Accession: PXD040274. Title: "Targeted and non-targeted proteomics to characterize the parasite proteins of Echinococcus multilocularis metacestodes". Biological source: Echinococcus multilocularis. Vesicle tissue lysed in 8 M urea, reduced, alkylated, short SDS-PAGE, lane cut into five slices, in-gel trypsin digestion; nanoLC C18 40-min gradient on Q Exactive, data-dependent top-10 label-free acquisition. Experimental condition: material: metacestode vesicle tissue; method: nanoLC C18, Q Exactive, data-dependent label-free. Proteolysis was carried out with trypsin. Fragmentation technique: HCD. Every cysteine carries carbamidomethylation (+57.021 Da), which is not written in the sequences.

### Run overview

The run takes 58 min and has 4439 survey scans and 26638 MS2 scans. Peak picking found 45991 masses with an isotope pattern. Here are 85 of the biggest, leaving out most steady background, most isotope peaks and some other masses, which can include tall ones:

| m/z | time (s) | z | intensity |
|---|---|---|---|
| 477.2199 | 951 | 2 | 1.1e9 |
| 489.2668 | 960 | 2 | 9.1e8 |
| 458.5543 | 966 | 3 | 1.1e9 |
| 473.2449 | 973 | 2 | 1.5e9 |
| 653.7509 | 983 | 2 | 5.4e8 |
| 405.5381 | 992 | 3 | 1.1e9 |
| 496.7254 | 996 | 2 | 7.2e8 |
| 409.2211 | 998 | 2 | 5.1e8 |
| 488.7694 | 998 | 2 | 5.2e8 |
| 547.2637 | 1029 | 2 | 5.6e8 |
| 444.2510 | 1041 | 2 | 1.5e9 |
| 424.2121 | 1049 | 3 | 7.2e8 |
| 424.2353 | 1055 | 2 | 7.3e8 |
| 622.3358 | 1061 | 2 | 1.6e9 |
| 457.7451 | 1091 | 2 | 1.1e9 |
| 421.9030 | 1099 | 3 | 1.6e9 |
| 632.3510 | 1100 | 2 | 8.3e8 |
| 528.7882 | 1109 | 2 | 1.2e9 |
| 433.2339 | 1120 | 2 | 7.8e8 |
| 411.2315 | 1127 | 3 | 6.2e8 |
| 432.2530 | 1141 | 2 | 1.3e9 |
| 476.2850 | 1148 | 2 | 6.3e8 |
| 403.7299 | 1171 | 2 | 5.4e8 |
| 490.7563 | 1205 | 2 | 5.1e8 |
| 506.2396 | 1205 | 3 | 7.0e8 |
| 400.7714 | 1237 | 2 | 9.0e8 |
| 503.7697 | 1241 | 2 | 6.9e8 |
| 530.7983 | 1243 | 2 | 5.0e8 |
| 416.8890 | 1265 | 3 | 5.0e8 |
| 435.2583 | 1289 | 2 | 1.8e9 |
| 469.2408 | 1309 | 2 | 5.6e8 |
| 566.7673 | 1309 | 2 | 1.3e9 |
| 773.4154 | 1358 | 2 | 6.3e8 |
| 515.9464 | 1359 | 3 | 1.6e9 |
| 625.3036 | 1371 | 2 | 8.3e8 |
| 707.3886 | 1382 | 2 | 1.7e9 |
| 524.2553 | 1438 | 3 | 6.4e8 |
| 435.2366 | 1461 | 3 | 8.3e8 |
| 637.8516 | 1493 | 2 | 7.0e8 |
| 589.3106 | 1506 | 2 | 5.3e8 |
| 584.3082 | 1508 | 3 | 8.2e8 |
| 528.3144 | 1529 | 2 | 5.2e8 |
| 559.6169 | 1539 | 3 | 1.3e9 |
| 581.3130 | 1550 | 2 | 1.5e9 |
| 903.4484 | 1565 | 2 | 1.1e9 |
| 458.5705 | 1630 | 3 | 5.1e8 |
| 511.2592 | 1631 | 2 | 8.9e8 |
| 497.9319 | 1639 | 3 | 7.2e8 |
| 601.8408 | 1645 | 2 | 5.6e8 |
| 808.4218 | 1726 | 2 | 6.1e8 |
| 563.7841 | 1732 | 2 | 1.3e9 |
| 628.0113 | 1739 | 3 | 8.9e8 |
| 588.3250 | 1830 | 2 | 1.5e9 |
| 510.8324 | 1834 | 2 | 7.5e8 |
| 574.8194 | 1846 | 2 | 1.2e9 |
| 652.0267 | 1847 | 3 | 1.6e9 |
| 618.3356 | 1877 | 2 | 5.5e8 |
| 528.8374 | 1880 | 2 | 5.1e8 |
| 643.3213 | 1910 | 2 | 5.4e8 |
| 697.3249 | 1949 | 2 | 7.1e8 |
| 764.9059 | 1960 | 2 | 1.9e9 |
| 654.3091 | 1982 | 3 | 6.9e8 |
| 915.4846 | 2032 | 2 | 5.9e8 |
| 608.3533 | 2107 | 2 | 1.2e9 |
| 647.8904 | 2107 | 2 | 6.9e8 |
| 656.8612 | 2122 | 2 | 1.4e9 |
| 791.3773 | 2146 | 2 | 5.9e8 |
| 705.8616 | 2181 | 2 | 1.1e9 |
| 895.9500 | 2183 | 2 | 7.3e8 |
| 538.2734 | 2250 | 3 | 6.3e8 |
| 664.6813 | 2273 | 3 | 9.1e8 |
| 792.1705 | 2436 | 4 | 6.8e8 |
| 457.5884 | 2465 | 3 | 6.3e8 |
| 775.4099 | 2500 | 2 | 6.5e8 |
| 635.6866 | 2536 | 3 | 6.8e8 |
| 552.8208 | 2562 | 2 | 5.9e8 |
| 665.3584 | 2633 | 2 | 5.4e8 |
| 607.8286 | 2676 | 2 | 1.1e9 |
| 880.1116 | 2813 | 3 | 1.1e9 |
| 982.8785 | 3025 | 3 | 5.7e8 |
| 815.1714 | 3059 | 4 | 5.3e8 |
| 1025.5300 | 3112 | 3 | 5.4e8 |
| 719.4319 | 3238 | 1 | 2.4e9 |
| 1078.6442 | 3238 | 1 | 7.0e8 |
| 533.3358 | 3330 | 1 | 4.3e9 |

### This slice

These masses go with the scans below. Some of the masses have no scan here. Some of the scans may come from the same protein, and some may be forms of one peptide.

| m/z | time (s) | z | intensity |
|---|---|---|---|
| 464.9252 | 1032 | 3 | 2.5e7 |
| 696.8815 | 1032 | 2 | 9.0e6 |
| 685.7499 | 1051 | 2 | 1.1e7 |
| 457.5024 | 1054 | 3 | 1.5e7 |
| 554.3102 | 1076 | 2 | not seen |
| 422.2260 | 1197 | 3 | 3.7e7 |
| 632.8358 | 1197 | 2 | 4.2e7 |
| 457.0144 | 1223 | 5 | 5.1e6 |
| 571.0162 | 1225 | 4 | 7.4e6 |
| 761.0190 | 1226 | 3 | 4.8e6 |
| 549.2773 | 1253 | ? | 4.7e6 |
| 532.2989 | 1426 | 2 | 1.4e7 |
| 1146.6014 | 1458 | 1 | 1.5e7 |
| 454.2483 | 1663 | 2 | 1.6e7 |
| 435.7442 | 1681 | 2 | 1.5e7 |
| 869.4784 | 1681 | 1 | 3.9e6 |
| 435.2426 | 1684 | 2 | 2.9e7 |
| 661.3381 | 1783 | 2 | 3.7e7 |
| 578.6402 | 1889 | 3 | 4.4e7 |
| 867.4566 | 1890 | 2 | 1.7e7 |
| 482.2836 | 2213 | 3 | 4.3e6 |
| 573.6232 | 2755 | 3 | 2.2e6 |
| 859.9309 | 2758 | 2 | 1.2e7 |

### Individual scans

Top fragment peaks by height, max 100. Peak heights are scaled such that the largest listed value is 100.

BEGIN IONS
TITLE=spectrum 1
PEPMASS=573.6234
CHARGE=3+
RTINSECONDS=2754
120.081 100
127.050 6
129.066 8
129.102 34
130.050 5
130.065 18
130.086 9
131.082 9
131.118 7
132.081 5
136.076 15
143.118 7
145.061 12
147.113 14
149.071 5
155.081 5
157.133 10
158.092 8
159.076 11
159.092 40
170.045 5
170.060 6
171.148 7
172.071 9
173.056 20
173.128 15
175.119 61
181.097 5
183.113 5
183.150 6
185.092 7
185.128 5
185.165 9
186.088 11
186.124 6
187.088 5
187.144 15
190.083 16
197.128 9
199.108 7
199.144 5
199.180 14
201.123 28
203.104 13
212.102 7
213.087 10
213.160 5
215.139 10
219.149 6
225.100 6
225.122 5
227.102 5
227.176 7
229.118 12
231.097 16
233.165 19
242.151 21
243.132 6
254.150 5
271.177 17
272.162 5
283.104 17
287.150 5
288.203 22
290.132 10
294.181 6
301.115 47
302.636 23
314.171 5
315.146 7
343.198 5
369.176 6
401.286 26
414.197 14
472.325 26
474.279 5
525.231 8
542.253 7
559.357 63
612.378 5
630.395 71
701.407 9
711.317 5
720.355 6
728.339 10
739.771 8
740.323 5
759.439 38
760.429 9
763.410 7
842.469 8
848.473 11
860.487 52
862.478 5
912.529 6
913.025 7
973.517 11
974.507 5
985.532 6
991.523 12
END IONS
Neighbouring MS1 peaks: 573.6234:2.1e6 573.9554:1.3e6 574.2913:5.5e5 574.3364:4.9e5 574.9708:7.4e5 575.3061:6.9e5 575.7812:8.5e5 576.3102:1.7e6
Candidates, best first:
1. DGQLQWMTEASAILR - very strong
Protein: Glutathione S transferase (EmuJ_000685900, A0A068Y7Y4)
Marked peaks: y(6) at 630.395, y(5) at 559.357, y(1) at 175.119, y(8) at 860.487, b(3) at 301.115, imm W at 159.092, y(7) at 759.439, y(3) at 401.286, y(4) at 472.325, y(2) at 288.203, internal QL at 242.151, b(2) at 173.056, b(3)-H2O at 283.104, y(2)-NH3 at 271.177, internal TE at 231.097, internal IL-CO at 199.180, b(4) at 414.197, internal TE-CO at 203.104, y(9) at 991.523, a(2) at 145.061, internal GQ at 186.088, y(9)-H2O at 973.517, internal AS at 159.076, internal TE-H2O at 213.087, b(6) at 728.339, internal AI-CO at 157.133, internal AS-CO at 131.082, y(1)-NH3 at 158.092, b(5)-NH3 at 525.231, y(8)-H2O at 842.469, b(5) at 542.253, internal IL at 227.176, internal QW at 315.146, internal AI at 185.128, internal SAI at 272.162, internal ASAI at 343.198, b(6)-NH3 at 711.317, internal QW-CO at 287.150, y(9)-NH3 at 974.507, y(6)-H2O at 612.378, internal SAI-H2O at 254.150

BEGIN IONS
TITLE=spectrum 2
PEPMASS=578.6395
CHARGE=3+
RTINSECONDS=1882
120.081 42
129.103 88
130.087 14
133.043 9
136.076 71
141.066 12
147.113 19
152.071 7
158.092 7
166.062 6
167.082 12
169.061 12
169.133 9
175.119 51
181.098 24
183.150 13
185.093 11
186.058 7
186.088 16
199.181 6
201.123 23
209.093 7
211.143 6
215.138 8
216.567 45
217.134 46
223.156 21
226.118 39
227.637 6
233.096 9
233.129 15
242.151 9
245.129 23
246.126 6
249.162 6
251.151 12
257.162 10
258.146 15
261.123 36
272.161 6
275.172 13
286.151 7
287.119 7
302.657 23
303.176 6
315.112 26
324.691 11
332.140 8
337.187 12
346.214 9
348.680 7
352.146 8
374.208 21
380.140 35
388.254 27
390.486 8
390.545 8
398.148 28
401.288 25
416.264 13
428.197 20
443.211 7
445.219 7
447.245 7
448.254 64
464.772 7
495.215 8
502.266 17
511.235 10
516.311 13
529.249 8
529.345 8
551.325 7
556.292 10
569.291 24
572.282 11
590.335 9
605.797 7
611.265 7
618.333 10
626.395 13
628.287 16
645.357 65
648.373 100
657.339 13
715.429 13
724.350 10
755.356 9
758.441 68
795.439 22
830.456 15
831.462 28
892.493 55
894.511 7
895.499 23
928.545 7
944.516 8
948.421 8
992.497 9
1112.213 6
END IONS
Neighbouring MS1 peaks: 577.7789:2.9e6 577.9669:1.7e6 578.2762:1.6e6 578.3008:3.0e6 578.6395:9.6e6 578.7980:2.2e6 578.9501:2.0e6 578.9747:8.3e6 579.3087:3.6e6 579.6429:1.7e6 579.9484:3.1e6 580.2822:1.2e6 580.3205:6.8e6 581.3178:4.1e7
Candidates, best first:
1. ANKPGCLTPFPYLQK - very strong
Protein: Glutathione S transferase (EmuJ_000685900, A0A068Y7Y4)
Marked peaks: y(5) at 648.373, y(1)-H2O at 129.103, imm Y at 136.076, y(7) at 892.493, imm F at 120.081, b(5)-NH3^2 at 226.118, y(3) at 388.254, internal PGC at 315.112, y(6) at 795.439, internal PYL at 374.208, internal PGCL at 428.197, y(1) at 147.113, internal PYLQ at 502.266, b(2) at 186.088, b(6) at 628.287, y(2)-NH3 at 258.146, y(1)-NH3 at 130.087, y(2) at 275.172, b(2)-NH3 at 169.061, y(5)^2 at 324.691, internal PFPYL at 618.333, b(7)-NH3 at 724.350, y(2)-H2O at 257.162, imm C(cam) at 133.043, y(4) at 551.325, a(2) at 158.092, b(6)-NH3 at 611.265, internal KPGC at 443.211

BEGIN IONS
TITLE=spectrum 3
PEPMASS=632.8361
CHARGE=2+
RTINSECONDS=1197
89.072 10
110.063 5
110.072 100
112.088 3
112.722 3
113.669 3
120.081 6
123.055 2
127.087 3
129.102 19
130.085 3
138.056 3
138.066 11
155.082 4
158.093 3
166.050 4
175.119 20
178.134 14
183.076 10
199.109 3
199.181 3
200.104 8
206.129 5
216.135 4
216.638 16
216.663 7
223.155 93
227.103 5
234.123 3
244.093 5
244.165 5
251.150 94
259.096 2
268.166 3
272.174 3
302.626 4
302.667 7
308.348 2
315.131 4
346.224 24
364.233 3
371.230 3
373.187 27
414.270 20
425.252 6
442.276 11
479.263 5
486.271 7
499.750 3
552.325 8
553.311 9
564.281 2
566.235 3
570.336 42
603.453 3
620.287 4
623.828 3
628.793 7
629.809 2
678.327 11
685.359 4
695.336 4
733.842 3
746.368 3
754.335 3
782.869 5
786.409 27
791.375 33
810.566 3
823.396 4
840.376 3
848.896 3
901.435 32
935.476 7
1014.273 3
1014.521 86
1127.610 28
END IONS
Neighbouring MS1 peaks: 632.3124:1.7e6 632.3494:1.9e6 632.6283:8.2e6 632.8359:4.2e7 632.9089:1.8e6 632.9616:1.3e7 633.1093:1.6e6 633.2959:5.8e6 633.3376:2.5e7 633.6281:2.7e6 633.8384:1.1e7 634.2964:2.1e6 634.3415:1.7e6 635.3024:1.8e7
Candidates, best first:
1. HLLDTDQPVAR - very strong
Protein: Glutathione S transferase (EmuJ_000685900, A0A068Y7Y4)
Marked peaks: imm H at 110.072, b(2) at 251.150, a(2) at 223.155, y(9) at 1014.521, y(5) at 570.336, y(8) at 901.435, y(10) at 1127.610, y(7) at 786.409, b(3)-H2O at 346.224, y(1) at 175.119, y(4) at 442.276, y(5)-NH3 at 553.311, y(4)-NH3 at 425.252, b(4) at 479.263, internal DQ at 244.093, b(6) at 695.336, y(6) at 685.359, b(7) at 823.396, imm R-NH3 at 112.088, b(3) at 364.233, p-H2O^2 at 623.828, y(1)-NH3 at 158.093, internal PVA at 268.166

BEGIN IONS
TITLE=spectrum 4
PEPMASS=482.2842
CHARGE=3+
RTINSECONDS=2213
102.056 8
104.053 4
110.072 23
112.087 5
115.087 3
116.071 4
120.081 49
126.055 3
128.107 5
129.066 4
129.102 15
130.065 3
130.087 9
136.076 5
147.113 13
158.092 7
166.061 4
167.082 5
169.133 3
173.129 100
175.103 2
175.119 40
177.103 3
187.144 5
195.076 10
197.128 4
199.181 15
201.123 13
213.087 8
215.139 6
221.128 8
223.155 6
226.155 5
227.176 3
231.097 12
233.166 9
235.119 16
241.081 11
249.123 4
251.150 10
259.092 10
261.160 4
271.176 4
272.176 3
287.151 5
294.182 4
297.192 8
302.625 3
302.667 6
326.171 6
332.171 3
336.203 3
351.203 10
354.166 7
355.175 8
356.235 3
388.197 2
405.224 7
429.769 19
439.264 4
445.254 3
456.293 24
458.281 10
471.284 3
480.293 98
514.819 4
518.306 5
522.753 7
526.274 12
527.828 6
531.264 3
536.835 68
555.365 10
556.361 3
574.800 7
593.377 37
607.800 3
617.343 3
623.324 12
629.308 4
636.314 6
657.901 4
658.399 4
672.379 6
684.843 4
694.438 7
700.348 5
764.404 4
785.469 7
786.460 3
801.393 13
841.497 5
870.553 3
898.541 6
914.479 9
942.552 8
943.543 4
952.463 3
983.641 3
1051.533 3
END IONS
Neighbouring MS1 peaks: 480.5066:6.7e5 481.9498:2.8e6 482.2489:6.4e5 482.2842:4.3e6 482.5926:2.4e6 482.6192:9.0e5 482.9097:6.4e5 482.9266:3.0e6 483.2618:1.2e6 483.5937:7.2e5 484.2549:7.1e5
Candidates, best first:
1. EEIITFRVPALR at M+1 - very strong
Protein: Glutathione S transferase (EmuJ_000685900, A0A068Y7Y4)
Marked peaks: y(8)^2 at 480.293, y(9)^2 at 536.835, imm F at 120.081, y(1) at 175.119, y(10)^2 at 593.377, y(4) at 456.293, y(7)^2 at 429.769, internal II-CO at 199.181, a(2) at 231.097, b(2)-H2O at 241.081, y(5) at 555.365, b(2) at 259.092, a(1) at 102.056, y(8)-NH3 at 942.552, internal TF-CO at 221.128, internal TFR at 405.224, y(1)-NH3 at 158.092, y(6)-NH3 at 694.438, b(3)-H2O at 354.166, internal IT at 215.139, y(9)-H2O^2 at 527.828, internal ITFR at 518.306, y(7)-NH3 at 841.497, imm R-NH3 at 112.087, internal IT-CO at 187.144, y(11)^2+i at 658.399, internal VP at 197.128, y(2)-NH3 at 271.176, y(4)-NH3 at 439.264, internal TF at 249.123, y(11)^2 at 657.901, internal II at 227.176, y(6)^2 at 356.235, y(8)-H2O^2 at 471.284, internal VP-CO at 169.133

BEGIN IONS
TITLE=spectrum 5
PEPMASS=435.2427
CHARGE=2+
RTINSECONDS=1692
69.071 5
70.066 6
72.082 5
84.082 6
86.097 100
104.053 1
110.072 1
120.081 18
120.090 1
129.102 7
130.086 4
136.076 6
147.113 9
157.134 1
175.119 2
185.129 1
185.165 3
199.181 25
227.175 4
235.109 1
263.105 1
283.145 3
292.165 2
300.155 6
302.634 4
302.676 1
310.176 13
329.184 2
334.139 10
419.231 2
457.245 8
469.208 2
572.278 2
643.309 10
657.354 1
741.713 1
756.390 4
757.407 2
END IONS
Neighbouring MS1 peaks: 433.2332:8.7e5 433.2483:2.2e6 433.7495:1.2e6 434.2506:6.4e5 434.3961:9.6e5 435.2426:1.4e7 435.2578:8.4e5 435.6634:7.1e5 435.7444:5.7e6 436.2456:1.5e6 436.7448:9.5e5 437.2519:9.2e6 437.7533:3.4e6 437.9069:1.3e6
Candidates, best first:
1. ILADFYK - very strong
Protein: Glutathione S transferase (EmuJ_000685900, A0A068Y7Y4)
Marked peaks: imm L/I at 86.097, a(2) at 199.181, imm F at 120.081, y(2) at 310.176, y(5) at 643.309, internal ADF at 334.139, y(1) at 147.113, y(3) at 457.245, y(1)-H2O at 129.102, imm Y at 136.076, imm K-NH3 at 84.082, internal LAD at 300.155, y(6) at 756.390, y(1)-NH3 at 130.086, b(2) at 227.175, y(4) at 572.278, y(2)-H2O at 292.165, internal LA-CO at 157.134, internal DF at 263.105, internal DF-CO at 235.109, internal LA at 185.129

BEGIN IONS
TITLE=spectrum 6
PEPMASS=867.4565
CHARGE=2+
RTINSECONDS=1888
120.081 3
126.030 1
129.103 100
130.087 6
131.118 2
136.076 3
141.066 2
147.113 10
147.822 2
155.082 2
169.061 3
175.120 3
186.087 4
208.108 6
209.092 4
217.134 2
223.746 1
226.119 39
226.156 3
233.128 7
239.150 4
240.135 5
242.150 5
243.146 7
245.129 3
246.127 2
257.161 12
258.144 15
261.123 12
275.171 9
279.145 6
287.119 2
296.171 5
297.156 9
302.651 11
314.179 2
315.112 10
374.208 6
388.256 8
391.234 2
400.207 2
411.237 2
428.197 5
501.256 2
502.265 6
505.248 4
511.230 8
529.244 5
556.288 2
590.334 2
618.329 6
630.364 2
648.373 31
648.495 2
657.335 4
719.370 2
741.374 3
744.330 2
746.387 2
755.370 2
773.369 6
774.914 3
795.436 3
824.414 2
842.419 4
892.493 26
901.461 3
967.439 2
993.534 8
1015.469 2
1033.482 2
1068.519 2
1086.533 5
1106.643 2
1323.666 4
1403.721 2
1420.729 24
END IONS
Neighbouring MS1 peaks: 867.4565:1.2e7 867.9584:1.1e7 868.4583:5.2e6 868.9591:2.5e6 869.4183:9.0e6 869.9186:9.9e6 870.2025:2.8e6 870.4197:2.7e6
Same neutral mass as scan 2, in a different charge state and at about the same time. The peaks in common include that scan's b(2), y(1), y(2), y(3), y(5), y(6) and y(7).
Candidates, best first:
1. ANKPGCLTPFPYLQK - very strong
Protein: Glutathione S transferase (EmuJ_000685900, A0A068Y7Y4)
Marked peaks: y(1)-H2O at 129.103, y(5) at 648.373, y(7) at 892.493, y(12) at 1420.729, y(2)-NH3 at 258.144, y(2)-H2O at 257.161, y(1) at 147.113, internal PGC at 315.112, y(2) at 275.171, b(3)-NH3 at 297.156, y(3) at 388.256, y(8) at 993.534, internal PYL at 374.208, internal PYLQ at 502.265, y(1)-NH3 at 130.087, internal PFPYL at 618.329, internal PGCL at 428.197, b(10) at 1086.533, b(3)-H2O at 296.171, internal PGCLT at 529.244, b(8) at 842.419, b(2) at 186.087, y(11) at 1323.666, internal PFPY at 505.248, b(2)-NH3 at 169.061, imm F at 120.081, y(6) at 795.436, imm Y at 136.076, b(7) at 741.374, y(13)^2 at 774.914, b(4) at 411.237, b(8)-H2O at 824.414, b(3) at 314.179, internal PFPYLQ at 746.387, b(10)-H2O at 1068.519, y(12)-NH3 at 1403.721

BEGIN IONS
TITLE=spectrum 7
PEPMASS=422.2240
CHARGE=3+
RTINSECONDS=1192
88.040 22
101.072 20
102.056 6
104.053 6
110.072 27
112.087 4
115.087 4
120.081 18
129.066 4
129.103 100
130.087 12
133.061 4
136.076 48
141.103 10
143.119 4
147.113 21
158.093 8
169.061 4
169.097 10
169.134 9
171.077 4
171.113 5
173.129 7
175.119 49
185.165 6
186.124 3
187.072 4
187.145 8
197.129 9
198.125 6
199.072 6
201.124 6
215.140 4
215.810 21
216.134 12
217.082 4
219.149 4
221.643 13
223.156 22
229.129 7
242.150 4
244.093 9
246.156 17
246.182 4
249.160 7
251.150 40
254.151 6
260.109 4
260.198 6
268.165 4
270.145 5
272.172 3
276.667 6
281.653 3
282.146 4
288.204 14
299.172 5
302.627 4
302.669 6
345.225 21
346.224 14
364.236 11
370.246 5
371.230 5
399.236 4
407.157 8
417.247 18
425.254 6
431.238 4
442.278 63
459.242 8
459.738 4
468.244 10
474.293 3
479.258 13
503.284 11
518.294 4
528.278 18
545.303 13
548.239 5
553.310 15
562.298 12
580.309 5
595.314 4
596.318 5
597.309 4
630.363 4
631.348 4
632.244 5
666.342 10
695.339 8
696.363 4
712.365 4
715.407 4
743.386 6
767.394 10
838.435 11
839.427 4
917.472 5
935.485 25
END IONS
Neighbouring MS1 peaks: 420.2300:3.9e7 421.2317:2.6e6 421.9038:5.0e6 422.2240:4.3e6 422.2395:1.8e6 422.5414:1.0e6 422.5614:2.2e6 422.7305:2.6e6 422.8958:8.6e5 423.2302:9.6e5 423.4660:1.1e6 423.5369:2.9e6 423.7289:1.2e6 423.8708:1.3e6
The same neutral mass as scan 3, at another charge and at about the same time. The peaks in common include that scan's b(2), b(3), b(4), b(6), y(1) and y(4).
Candidates, best first:
1. HLLDTDQPVAR - strong
Protein: Glutathione S transferase (EmuJ_000685900, A0A068Y7Y4)
Marked peaks: y(4) at 442.278, y(1) at 175.119, b(2) at 251.150, imm H at 110.072, a(2) at 223.156, imm D at 88.040, y(3) at 345.225, imm Q at 101.072, y(2) at 246.156, y(5)-NH3 at 553.310, b(3)-H2O at 346.224, b(4) at 479.258, y(4)^2 at 221.643, b(5)-H2O at 562.298, b(3) at 364.236, y(1)-NH3 at 158.093, b(6) at 695.339, y(2)-NH3 at 229.129, y(4)-NH3 at 425.254, b(5) at 580.309, imm R-NH3 at 112.087, internal PVA at 268.165, b(5)-H2O^2 at 281.653
Likely co-fragmented peptide: LSKPATYDQIK (3+), giving y(1) at 147.113, b(2) at 201.124, y(2) at 260.198, y(4) at 503.284, y(5) at 666.342, y(6) at 767.394, y(7) at 838.435, y(8) at 935.485

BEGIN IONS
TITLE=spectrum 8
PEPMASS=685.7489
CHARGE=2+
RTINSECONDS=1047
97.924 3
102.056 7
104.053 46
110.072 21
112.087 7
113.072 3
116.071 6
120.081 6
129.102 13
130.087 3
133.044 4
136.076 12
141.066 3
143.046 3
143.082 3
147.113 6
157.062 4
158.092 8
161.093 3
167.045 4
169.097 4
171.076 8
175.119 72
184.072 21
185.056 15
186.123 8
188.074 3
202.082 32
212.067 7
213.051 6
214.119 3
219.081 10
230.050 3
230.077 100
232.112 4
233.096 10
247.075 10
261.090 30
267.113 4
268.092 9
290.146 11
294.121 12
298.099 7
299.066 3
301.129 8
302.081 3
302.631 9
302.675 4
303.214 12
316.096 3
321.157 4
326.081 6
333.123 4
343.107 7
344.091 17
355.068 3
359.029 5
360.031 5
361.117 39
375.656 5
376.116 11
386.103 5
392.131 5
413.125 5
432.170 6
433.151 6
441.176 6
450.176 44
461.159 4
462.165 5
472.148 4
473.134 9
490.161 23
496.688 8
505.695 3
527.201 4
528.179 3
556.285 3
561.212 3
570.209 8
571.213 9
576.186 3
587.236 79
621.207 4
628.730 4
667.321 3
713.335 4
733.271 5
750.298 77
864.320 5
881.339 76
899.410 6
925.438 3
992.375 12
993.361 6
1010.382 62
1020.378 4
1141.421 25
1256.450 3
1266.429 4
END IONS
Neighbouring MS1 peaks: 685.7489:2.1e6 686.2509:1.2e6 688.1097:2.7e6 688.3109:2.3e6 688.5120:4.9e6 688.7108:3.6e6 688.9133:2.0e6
Candidates, best first:
1. NDMEMYHCDR - very strong
Protein: Glutathione S transferase (EmuJ_000685900, A0A068Y7Y4)
Marked peaks: b(2) at 230.077, y(4) at 587.236, y(5) at 750.298, y(6) at 881.339, y(1) at 175.119, y(7) at 1010.382, imm M at 104.053, y(3) at 450.176, b(3) at 361.117, a(2) at 202.082, internal ME at 261.090, y(8) at 1141.421, b(4) at 490.161, imm H at 110.072, b(3)-NH3 at 344.091, y(7)-H2O at 992.375, imm Y at 136.076, y(2) at 290.146, internal DME at 376.116, internal ME-CO at 233.096, internal DM at 247.075, internal DM-CO at 219.081, y(8)^2 at 571.213, b(4)-NH3 at 473.134, y(4)-NH3 at 570.209, y(7)-H2O^2 at 496.688, internal YH at 301.129, y(1)-NH3 at 158.092, internal HC at 298.099, b(3)-H2O at 343.107, imm R-NH3 at 112.087, imm E at 102.056, b(2)-H2O at 212.067, y(6)^2 at 441.176, y(3)-NH3 at 433.151, y(7)-NH3 at 993.361, b(2)-NH3 at 213.051, y(3)-H2O at 432.170, internal HCD at 413.125, internal MEM at 392.131, y(5)-NH3 at 733.271, y(6)-NH3 at 864.320, y(5)^2 at 375.656, a(4) at 462.165, a(3) at 333.123, b(4)-H2O at 472.148, imm C(cam) at 133.044, y(9)^2 at 628.730, b(5) at 621.207, internal YHC at 461.159, internal EMYH at 561.212, internal YHCD at 576.186, y(9) at 1256.450, y(7)^2 at 505.695

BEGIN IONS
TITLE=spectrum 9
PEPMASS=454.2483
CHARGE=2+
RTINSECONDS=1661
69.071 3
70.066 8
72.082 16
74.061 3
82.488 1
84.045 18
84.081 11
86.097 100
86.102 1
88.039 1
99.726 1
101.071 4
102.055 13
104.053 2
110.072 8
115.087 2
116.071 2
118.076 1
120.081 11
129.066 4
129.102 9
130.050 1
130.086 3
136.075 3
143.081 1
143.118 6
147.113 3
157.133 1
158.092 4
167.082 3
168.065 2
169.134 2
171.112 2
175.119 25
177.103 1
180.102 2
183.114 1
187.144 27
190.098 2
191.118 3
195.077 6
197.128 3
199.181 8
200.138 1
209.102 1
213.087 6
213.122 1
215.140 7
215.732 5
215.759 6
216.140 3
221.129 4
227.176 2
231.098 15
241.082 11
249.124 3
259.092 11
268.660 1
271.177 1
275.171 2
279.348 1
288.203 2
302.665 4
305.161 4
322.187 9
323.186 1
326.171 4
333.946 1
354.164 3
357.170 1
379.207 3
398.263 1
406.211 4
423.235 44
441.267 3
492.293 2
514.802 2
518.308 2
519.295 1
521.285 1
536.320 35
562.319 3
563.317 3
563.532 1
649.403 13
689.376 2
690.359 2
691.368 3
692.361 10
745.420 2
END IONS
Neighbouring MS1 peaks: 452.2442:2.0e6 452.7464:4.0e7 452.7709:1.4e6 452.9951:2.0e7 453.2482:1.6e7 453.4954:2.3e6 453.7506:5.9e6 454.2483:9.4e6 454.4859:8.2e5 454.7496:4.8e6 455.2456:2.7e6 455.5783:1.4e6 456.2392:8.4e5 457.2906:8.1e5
Candidates, best first:
1. EEIITFR - very strong
Protein: Glutathione S transferase (EmuJ_000685900, A0A068Y7Y4)
Marked peaks: imm L/I at 86.097, y(3) at 423.235, y(4) at 536.320, internal IT-CO at 187.144, y(1) at 175.119, imm E-H2O at 84.045, a(2) at 231.098, y(5) at 649.403, a(1) at 102.055, b(2)-H2O at 241.082, b(2) at 259.092, imm F at 120.081, y(2) at 322.187, internal II-CO at 199.181, internal IT at 215.140, y(3)-NH3 at 406.211, y(2)-NH3 at 305.161, internal TF-CO at 221.129, y(1)-NH3 at 158.092, imm T at 74.061, b(3)-H2O at 354.164, internal TF at 249.124, internal IT-H2O at 197.128, internal IT+i at 216.140, y(4)-H2O at 518.308, internal II at 227.176, y(4)-NH3 at 519.295, y(4)^2 at 268.660

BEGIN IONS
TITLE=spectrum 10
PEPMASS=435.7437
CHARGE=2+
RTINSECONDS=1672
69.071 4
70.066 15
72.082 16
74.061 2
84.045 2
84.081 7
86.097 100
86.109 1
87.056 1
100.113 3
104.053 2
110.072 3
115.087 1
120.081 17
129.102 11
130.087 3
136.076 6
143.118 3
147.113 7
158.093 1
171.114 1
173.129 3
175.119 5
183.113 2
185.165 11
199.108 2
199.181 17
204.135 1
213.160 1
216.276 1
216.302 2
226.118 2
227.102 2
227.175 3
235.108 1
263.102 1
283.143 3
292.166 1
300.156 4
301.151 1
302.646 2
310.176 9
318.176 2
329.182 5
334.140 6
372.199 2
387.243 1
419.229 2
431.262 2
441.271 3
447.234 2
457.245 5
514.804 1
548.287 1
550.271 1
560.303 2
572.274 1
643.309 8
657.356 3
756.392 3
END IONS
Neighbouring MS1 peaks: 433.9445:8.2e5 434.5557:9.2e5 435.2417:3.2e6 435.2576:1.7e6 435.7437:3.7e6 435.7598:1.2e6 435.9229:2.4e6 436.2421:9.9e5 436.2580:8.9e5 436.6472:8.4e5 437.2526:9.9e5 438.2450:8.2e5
Candidates, best first:
1. ILADFYK at M+1 - very strong
Protein: Glutathione S transferase (EmuJ_000685900, A0A068Y7Y4)
Marked peaks: imm L/I at 86.097, a(2) at 199.181, imm F at 120.081, y(1)-H2O at 129.102, y(2) at 310.176, y(5) at 643.309, y(1) at 147.113, imm K-NH3 at 84.081, internal ADF at 334.140, imm Y at 136.076, y(3) at 457.245, internal LAD at 300.156, b(2) at 227.175, y(1)-NH3 at 130.087, y(6) at 756.392, b(5) at 560.303, y(2)-H2O at 292.166, internal DF at 263.102, internal DF-CO at 235.108, y(4) at 572.274

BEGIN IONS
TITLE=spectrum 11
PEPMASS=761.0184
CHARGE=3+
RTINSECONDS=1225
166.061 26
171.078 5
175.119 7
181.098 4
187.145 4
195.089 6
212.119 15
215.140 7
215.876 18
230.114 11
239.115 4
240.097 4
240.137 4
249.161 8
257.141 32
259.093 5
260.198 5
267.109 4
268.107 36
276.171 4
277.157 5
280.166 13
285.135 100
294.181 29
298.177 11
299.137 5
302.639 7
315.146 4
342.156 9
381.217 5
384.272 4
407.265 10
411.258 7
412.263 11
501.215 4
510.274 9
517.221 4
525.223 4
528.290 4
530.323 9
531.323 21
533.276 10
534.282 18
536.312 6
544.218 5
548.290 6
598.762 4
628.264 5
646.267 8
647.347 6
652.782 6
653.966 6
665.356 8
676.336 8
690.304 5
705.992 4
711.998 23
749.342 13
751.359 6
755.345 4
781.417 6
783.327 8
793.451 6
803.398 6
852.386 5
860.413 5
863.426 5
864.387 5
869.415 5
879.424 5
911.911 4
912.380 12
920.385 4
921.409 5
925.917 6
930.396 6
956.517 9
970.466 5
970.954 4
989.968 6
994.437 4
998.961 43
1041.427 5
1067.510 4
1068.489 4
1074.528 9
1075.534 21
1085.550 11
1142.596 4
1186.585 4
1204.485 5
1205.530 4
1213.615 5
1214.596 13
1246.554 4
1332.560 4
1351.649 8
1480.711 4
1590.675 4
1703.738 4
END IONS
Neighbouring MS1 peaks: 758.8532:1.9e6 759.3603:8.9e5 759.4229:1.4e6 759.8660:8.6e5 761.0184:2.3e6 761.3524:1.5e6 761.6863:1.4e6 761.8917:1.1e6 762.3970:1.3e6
Candidates, best first:
1. FHGSDEKEHEEYKEELFK - very strong
Protein: Glutathione S transferase (EmuJ_000685900, A0A068Y7Y4)
Marked peaks: b(2) at 285.135, y(16)^2 at 998.961, a(2) at 257.141, y(2) at 294.181, y(17)^3 at 711.998, y(8)-H2O^2 at 534.282, y(9) at 1214.596, b(8)-H2O at 912.380, y(8) at 1085.550, y(3) at 407.265, y(7) at 956.517, b(3) at 342.156, b(7)-H2O at 783.327, y(5) at 665.356, y(10) at 1351.649, y(10)^2 at 676.336, internal HG at 195.089, y(4) at 536.312, y(6) at 793.451, b(8) at 930.396, y(16)-H2O^2 at 989.968, y(5)-H2O at 647.347, y(2)-NH3 at 277.157, y(13)^2 at 869.415, y(15)^2 at 970.466, internal EE at 259.093, y(13)-H2O^2 at 860.413, b(5) at 544.218, b(9)-H2O^2 at 525.223, p-NH3^3 at 755.345, internal EH at 267.109, y(2)-H2O at 276.171, b(16)^2 at 994.437, internal EH-CO at 239.115, y(11) at 1480.711, y(17)^2 at 1067.510, b(10)^2 at 598.762

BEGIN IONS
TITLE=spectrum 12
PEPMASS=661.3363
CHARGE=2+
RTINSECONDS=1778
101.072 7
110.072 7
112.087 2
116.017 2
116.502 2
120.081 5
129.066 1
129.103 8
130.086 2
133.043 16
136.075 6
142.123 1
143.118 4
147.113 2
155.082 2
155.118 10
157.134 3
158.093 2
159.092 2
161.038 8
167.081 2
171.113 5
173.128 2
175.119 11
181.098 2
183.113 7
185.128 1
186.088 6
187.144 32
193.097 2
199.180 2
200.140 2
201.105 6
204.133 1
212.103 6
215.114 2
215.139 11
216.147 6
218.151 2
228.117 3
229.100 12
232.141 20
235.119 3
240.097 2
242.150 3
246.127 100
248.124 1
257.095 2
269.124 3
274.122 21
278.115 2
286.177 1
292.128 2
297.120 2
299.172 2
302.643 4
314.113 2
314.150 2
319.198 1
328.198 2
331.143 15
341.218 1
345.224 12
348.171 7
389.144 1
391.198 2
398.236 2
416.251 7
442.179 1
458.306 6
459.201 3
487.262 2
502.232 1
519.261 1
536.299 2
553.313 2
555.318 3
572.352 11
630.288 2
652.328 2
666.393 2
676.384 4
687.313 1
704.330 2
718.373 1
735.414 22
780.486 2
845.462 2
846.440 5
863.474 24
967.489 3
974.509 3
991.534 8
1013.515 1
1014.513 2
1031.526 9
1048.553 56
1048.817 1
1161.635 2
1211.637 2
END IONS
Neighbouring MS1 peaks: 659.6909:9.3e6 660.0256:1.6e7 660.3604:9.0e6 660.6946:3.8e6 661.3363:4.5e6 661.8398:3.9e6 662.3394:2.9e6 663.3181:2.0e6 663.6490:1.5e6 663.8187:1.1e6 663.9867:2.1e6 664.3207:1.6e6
Candidates, best first:
1. CLGQQYNLLGR - very strong
Protein: Glutathione S transferase (EmuJ_000685900, A0A068Y7Y4)
Marked peaks: a(2) at 246.127, y(9) at 1048.553, y(7) at 863.474, y(6) at 735.414, b(2) at 274.122, y(2) at 232.141, a(1) at 133.043, b(3) at 331.143, y(3) at 345.224, y(5) at 572.352, y(1) at 175.119, y(9)-NH3 at 1031.526, y(8) at 991.534, imm Q at 101.072, internal GQ at 186.088, y(4) at 458.306, imm Y at 136.075, y(7)-NH3 at 846.440, internal LG at 171.113, internal LG-CO at 143.118, y(8)-NH3 at 974.509, b(4) at 459.201, y(2)-NH3 at 215.114, y(1)-NH3 at 158.093, y(10) at 1161.635, internal LGQ at 299.172, internal YNL at 391.198, internal YN at 278.115, internal QY at 292.128, y(3)-NH3 at 328.198, p-H2O^2 at 652.328, imm R-NH3 at 112.087, b(4)-NH3 at 442.179, internal NLL at 341.218

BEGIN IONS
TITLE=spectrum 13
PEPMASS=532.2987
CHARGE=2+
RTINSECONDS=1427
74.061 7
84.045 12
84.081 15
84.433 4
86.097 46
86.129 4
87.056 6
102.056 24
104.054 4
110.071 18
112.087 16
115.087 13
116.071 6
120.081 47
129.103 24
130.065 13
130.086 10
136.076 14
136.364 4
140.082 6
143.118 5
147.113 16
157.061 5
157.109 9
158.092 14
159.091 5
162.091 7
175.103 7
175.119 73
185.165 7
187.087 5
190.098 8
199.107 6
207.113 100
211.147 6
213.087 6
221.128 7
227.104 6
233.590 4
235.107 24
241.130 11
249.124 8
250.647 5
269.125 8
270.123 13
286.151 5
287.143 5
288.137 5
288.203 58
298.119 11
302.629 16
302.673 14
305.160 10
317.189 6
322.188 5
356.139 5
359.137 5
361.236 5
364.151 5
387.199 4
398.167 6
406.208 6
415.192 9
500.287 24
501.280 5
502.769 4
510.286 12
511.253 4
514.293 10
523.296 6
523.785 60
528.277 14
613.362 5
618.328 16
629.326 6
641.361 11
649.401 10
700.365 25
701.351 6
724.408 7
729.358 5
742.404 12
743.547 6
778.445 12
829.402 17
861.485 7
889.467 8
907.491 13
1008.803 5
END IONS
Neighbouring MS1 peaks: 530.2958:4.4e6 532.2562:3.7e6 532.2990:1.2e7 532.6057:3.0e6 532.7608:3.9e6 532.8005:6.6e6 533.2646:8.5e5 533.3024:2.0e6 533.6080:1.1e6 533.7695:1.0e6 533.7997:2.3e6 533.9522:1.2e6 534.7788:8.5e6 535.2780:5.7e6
Compared with scan 9, this peptide measures about 156.10 Da heavier. Recurring here: that scan's y(1), y(2) and y(5). Moved by the same mass: that scan's b(2) to 415.192 (b(3) here).
Candidates, best first:
1. REEIITFR - very strong
Protein: Glutathione S transferase (EmuJ_000685900, A0A068Y7Y4)
Marked peaks: y(1) at 175.119, p-NH3^2 at 523.785, imm F at 120.081, imm L/I at 86.097, imm E at 102.056, imm R-NH3 at 112.087, b(4) at 528.277, y(1)-NH3 at 158.092, y(7) at 907.491, y(6) at 778.445, imm E-H2O at 84.045, b(6) at 742.404, b(5) at 641.361, y(2)-NH3 at 305.160, y(5) at 649.401, y(1)-H2O at 157.109, b(3) at 415.192, b(7) at 889.467, b(2)-NH3 at 269.125, imm T at 74.061, a(7) at 861.485, b(3)-NH3 at 398.167, y(3)-NH3 at 406.208, p-H2O^2 at 523.296, y(2) at 322.188, b(2) at 286.151, a(5) at 613.362, a(3) at 387.199, b(4)-NH3 at 511.253
Likely co-fragmented peptide: SFEAEPDLR (2+), giving b(2) at 235.107, y(2) at 288.203, b(3) at 364.151, y(5) at 629.326, y(6) at 700.365, y(7) at 829.402

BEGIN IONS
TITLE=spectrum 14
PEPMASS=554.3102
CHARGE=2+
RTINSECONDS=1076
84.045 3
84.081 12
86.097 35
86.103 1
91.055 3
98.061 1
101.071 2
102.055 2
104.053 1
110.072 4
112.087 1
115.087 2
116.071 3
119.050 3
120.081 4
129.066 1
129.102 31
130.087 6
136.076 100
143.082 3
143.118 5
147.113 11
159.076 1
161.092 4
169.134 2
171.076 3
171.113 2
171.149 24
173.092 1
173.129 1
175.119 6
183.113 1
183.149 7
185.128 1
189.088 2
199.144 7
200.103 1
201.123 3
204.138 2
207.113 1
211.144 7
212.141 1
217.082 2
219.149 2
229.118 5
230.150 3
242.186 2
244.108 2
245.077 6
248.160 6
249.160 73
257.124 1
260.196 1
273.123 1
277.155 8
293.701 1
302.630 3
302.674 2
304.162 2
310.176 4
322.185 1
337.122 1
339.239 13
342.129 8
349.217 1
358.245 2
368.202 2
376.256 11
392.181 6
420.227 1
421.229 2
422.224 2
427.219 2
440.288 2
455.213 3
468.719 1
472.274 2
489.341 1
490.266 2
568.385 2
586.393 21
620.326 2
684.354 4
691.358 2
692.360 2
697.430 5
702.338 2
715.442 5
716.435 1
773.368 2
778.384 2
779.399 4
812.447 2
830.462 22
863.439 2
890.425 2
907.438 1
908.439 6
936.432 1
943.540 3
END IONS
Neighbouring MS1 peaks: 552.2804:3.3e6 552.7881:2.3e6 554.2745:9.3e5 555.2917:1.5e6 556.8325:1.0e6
Candidates, best first:
1. YIDEPIKTK at M+1 - very strong
Protein: Glutathione S transferase (EmuJ_000685900, A0A068Y7Y4)
Marked peaks: imm Y at 136.076, a(2) at 249.160, imm L/I at 86.097, y(1)-H2O at 129.102, y(7) at 830.462, y(5) at 586.393, internal PIK at 339.239, imm K-NH3 at 84.081, y(3) at 376.256, y(1) at 147.113, internal DEP at 342.129, b(2) at 277.155, internal PI-CO at 183.149, internal PI at 211.144, b(3) at 392.181, y(2) at 248.160, y(1)-NH3 at 130.087, internal DE at 245.077, y(6)-H2O at 697.430, y(6) at 715.442, internal ID at 229.118, internal IDEP at 455.213, internal ID-CO at 201.123, y(2)-H2O at 230.150, imm E-H2O at 84.045, y(8) at 943.540, imm E at 102.055, internal PIKT at 440.288, y(3)-H2O at 358.245, b(7)-H2O^2 at 421.229, internal IK at 242.186, y(5)-H2O at 568.385, y(8)^2 at 472.274, y(7)-H2O at 812.447, internal DE-CO at 217.082, y(6)-H2O^2 at 349.217, y(5)^2 at 293.701, y(4) at 489.341

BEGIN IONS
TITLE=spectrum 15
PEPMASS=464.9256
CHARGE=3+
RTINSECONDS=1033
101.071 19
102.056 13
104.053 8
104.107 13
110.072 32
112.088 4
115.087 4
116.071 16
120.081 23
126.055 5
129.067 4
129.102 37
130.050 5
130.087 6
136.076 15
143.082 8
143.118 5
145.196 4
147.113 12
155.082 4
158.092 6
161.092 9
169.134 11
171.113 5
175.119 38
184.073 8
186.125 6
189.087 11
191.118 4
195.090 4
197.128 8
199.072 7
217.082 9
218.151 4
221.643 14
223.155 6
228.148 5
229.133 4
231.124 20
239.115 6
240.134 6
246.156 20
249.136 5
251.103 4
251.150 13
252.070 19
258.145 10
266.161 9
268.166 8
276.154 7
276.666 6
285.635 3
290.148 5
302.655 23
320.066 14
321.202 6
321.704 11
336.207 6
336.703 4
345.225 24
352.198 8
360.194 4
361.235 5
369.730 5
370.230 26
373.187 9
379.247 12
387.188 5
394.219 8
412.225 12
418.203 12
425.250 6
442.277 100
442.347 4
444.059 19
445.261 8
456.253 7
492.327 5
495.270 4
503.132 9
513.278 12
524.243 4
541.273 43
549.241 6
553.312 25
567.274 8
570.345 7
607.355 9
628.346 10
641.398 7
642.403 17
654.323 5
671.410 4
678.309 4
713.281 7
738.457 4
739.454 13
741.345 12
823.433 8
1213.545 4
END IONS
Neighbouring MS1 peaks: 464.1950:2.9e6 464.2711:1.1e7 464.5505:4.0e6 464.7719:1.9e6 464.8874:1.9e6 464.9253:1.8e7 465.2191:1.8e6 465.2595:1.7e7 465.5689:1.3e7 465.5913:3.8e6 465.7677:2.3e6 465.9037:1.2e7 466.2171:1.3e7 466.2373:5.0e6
Compared with scan 3, the neutral mass is about 128.10 Da heavier. The peaks in common include that scan's y(1) and y(4). Shifted by that mass: that scan's b(2) to 379.247 (b(3) here), b(3) to 492.327 (b(4) here), b(4) to 607.355 (b(5) here), b(6) to 823.433 (b(7) here).
Candidates, best first:
1. KHLLDTDQPVAR - very strong
Protein: Glutathione S transferase (EmuJ_000685900, A0A068Y7Y4)
Marked peaks: y(4) at 442.277, y(1) at 175.119, imm H at 110.072, y(5)-NH3 at 553.312, y(3) at 345.225, y(2) at 246.156, imm Q at 101.071, y(4)^2 at 221.643, b(3) at 379.247, b(7)^2 at 412.225, b(2) at 266.161, b(5) at 607.355, b(7) at 823.433, internal PVA at 268.166, y(4)-NH3 at 425.250, y(1)-NH3 at 158.092, b(3)-H2O at 361.235, b(2)-NH3 at 249.136, y(2)-H2O at 228.148, b(4) at 492.327, imm R-NH3 at 112.088, y(2)-NH3 at 229.133

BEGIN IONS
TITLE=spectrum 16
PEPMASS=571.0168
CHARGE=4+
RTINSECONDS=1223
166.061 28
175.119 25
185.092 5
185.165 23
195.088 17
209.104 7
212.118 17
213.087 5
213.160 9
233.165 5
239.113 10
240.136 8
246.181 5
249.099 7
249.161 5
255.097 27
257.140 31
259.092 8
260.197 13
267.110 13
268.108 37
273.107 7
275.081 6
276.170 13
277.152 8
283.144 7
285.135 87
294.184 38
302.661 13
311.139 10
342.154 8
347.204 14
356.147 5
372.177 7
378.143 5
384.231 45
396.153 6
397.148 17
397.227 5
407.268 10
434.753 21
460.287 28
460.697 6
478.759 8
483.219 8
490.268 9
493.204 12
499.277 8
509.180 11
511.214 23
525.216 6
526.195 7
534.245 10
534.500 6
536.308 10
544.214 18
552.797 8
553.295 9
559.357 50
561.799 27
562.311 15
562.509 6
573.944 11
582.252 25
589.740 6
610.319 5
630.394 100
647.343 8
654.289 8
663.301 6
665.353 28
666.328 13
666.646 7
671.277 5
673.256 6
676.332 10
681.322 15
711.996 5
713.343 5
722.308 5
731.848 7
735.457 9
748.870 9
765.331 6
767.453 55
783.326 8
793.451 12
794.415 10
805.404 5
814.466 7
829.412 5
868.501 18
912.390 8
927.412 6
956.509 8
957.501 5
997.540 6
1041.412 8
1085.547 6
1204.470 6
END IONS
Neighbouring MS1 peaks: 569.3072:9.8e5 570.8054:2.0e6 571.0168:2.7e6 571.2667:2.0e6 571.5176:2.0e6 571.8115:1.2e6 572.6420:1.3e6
The same neutral mass as scan 11, at another charge and at about the same time. The peaks in common include that scan's y(3), y(4), y(5), y(6), y(7), y(8), y(10)^2 and y(17)^3.
Candidates, best first:
1. FHGSDEKEHEEYKEELFK - very strong
Protein: Glutathione S transferase (EmuJ_000685900, A0A068Y7Y4)
Marked peaks: b(2) at 285.135, y(2) at 294.184, a(2) at 257.140, y(5) at 665.353, b(5) at 544.214, internal HGSD at 397.148, y(2)-H2O at 276.170, y(6) at 793.451, y(17)^4 at 534.245, y(3) at 407.268, y(10)^2 at 676.332, y(4) at 536.308, y(7)^2 at 478.759, y(7) at 956.509, y(5)-H2O at 647.343, y(2)-NH3 at 277.152, b(8)-H2O at 912.390, b(3) at 342.154, b(5)-H2O at 526.195, internal EEL at 372.177, y(11)-H2O^2 at 731.848, b(10)-H2O^2 at 589.740, b(6) at 673.256, b(16)^3 at 663.301, y(17)^4+i at 534.500, y(8) at 1085.547, b(9)-H2O^2 at 525.216, internal EHE at 396.153, internal EHE-H2O at 378.143, y(17)^3 at 711.996, y(6)^2 at 397.227

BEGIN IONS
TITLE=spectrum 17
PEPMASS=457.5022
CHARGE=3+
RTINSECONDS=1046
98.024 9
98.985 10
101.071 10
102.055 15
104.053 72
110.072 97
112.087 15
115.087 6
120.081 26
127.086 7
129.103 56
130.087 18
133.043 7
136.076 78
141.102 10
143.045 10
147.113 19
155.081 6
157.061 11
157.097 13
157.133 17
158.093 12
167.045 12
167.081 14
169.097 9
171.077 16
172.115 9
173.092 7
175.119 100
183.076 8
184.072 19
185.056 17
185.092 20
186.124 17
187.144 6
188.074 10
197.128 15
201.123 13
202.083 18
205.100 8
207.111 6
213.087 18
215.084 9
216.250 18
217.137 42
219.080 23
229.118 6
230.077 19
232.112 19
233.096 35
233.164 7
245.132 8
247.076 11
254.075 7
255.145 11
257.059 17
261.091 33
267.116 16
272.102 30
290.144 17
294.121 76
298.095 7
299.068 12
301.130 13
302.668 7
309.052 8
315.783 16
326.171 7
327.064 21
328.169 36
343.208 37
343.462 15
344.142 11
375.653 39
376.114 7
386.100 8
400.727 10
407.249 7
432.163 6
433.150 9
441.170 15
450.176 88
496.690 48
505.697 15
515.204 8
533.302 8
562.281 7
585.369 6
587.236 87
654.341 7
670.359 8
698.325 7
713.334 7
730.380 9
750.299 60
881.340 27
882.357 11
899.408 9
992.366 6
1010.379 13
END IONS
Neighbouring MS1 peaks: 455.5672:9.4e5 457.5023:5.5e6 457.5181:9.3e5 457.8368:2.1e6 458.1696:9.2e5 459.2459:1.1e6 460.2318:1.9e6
Same neutral mass as scan 8, at another charge and at about the same time. Recurring here: that scan's y(3), y(4), y(5), y(5)^2, y(6), y(6)^2, y(7) and y(7)^2.
Candidates, best first:
1. NDMEMYHCDR - very strong
Protein: Glutathione S transferase (EmuJ_000685900, A0A068Y7Y4)
Marked peaks: y(1) at 175.119, imm H at 110.072, y(3) at 450.176, y(4) at 587.236, imm Y at 136.076, y(4)^2 at 294.121, imm M at 104.053, y(5) at 750.299, y(7)-H2O^2 at 496.690, y(5)^2 at 375.653, internal ME-CO at 233.096, internal ME at 261.091, y(6) at 881.340, internal DM-CO at 219.080, b(2) at 230.077, a(2) at 202.083, y(2) at 290.144, imm E at 102.055, imm R-NH3 at 112.087, y(6)^2 at 441.170, y(7)^2 at 505.697, internal YH at 301.130, y(7) at 1010.379, y(1)-NH3 at 158.093, internal DM at 247.076, y(3)-NH3 at 433.150, internal HC at 298.095, internal DME at 376.114, imm C(cam) at 133.043, y(7)-H2O at 992.366, y(3)-H2O at 432.163

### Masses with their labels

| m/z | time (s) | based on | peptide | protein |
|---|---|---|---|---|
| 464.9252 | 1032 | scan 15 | KHLLDTDQPVAR | Glutathione S transferase (A0A068Y7Y4) |
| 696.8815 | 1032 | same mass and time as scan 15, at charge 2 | KHLLDTDQPVAR | Glutathione S transferase (A0A068Y7Y4) |
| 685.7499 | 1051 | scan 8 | NDMEMYHCDR | Glutathione S transferase (A0A068Y7Y4) |
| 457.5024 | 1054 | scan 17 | NDMEMYHCDR | Glutathione S transferase (A0A068Y7Y4) |
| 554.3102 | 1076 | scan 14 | YIDEPIKTK at M+1 | Glutathione S transferase (A0A068Y7Y4) |
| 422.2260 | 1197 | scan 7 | HLLDTDQPVAR | Glutathione S transferase (A0A068Y7Y4) |
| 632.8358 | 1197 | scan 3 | HLLDTDQPVAR | Glutathione S transferase (A0A068Y7Y4) |
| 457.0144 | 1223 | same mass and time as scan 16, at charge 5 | FHGSDEKEHEEYKEELFK | Glutathione S transferase (A0A068Y7Y4) |
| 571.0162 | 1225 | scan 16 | FHGSDEKEHEEYKEELFK | Glutathione S transferase (A0A068Y7Y4) |
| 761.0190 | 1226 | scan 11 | FHGSDEKEHEEYKEELFK | Glutathione S transferase (A0A068Y7Y4) |
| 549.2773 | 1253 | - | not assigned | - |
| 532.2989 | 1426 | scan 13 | REEIITFR | Glutathione S transferase (A0A068Y7Y4) |
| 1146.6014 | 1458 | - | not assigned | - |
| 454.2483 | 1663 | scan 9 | EEIITFR | Glutathione S transferase (A0A068Y7Y4) |
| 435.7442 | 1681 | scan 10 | ILADFYK at M+1 | Glutathione S transferase (A0A068Y7Y4) |
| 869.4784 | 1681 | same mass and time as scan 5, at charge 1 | ILADFYK | Glutathione S transferase (A0A068Y7Y4) |
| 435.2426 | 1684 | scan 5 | ILADFYK | Glutathione S transferase (A0A068Y7Y4) |
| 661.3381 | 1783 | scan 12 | CLGQQYNLLGR | Glutathione S transferase (A0A068Y7Y4) |
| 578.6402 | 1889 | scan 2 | ANKPGCLTPFPYLQK | Glutathione S transferase (A0A068Y7Y4) |
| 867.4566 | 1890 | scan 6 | ANKPGCLTPFPYLQK | Glutathione S transferase (A0A068Y7Y4) |
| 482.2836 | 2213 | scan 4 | EEIITFRVPALR at M+1 | Glutathione S transferase (A0A068Y7Y4) |
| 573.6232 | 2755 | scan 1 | DGQLQWMTEASAILR | Glutathione S transferase (A0A068Y7Y4) |
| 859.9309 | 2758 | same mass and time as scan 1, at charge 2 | DGQLQWMTEASAILR | Glutathione S transferase (A0A068Y7Y4) |

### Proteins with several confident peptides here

- Scans 1, 2, 3, 4, 5, 6, 7, 8, 9, 10, 11, 12, 13, 14, 15, 16 and 17: 12 peptides of Glutathione S transferase (EmuJ_000685900, A0A068Y7Y4). These scans cover residues 21-29, 35-47, 52-87, 98-104, 108-125, 167-181 and 184-195 of its 205 residues.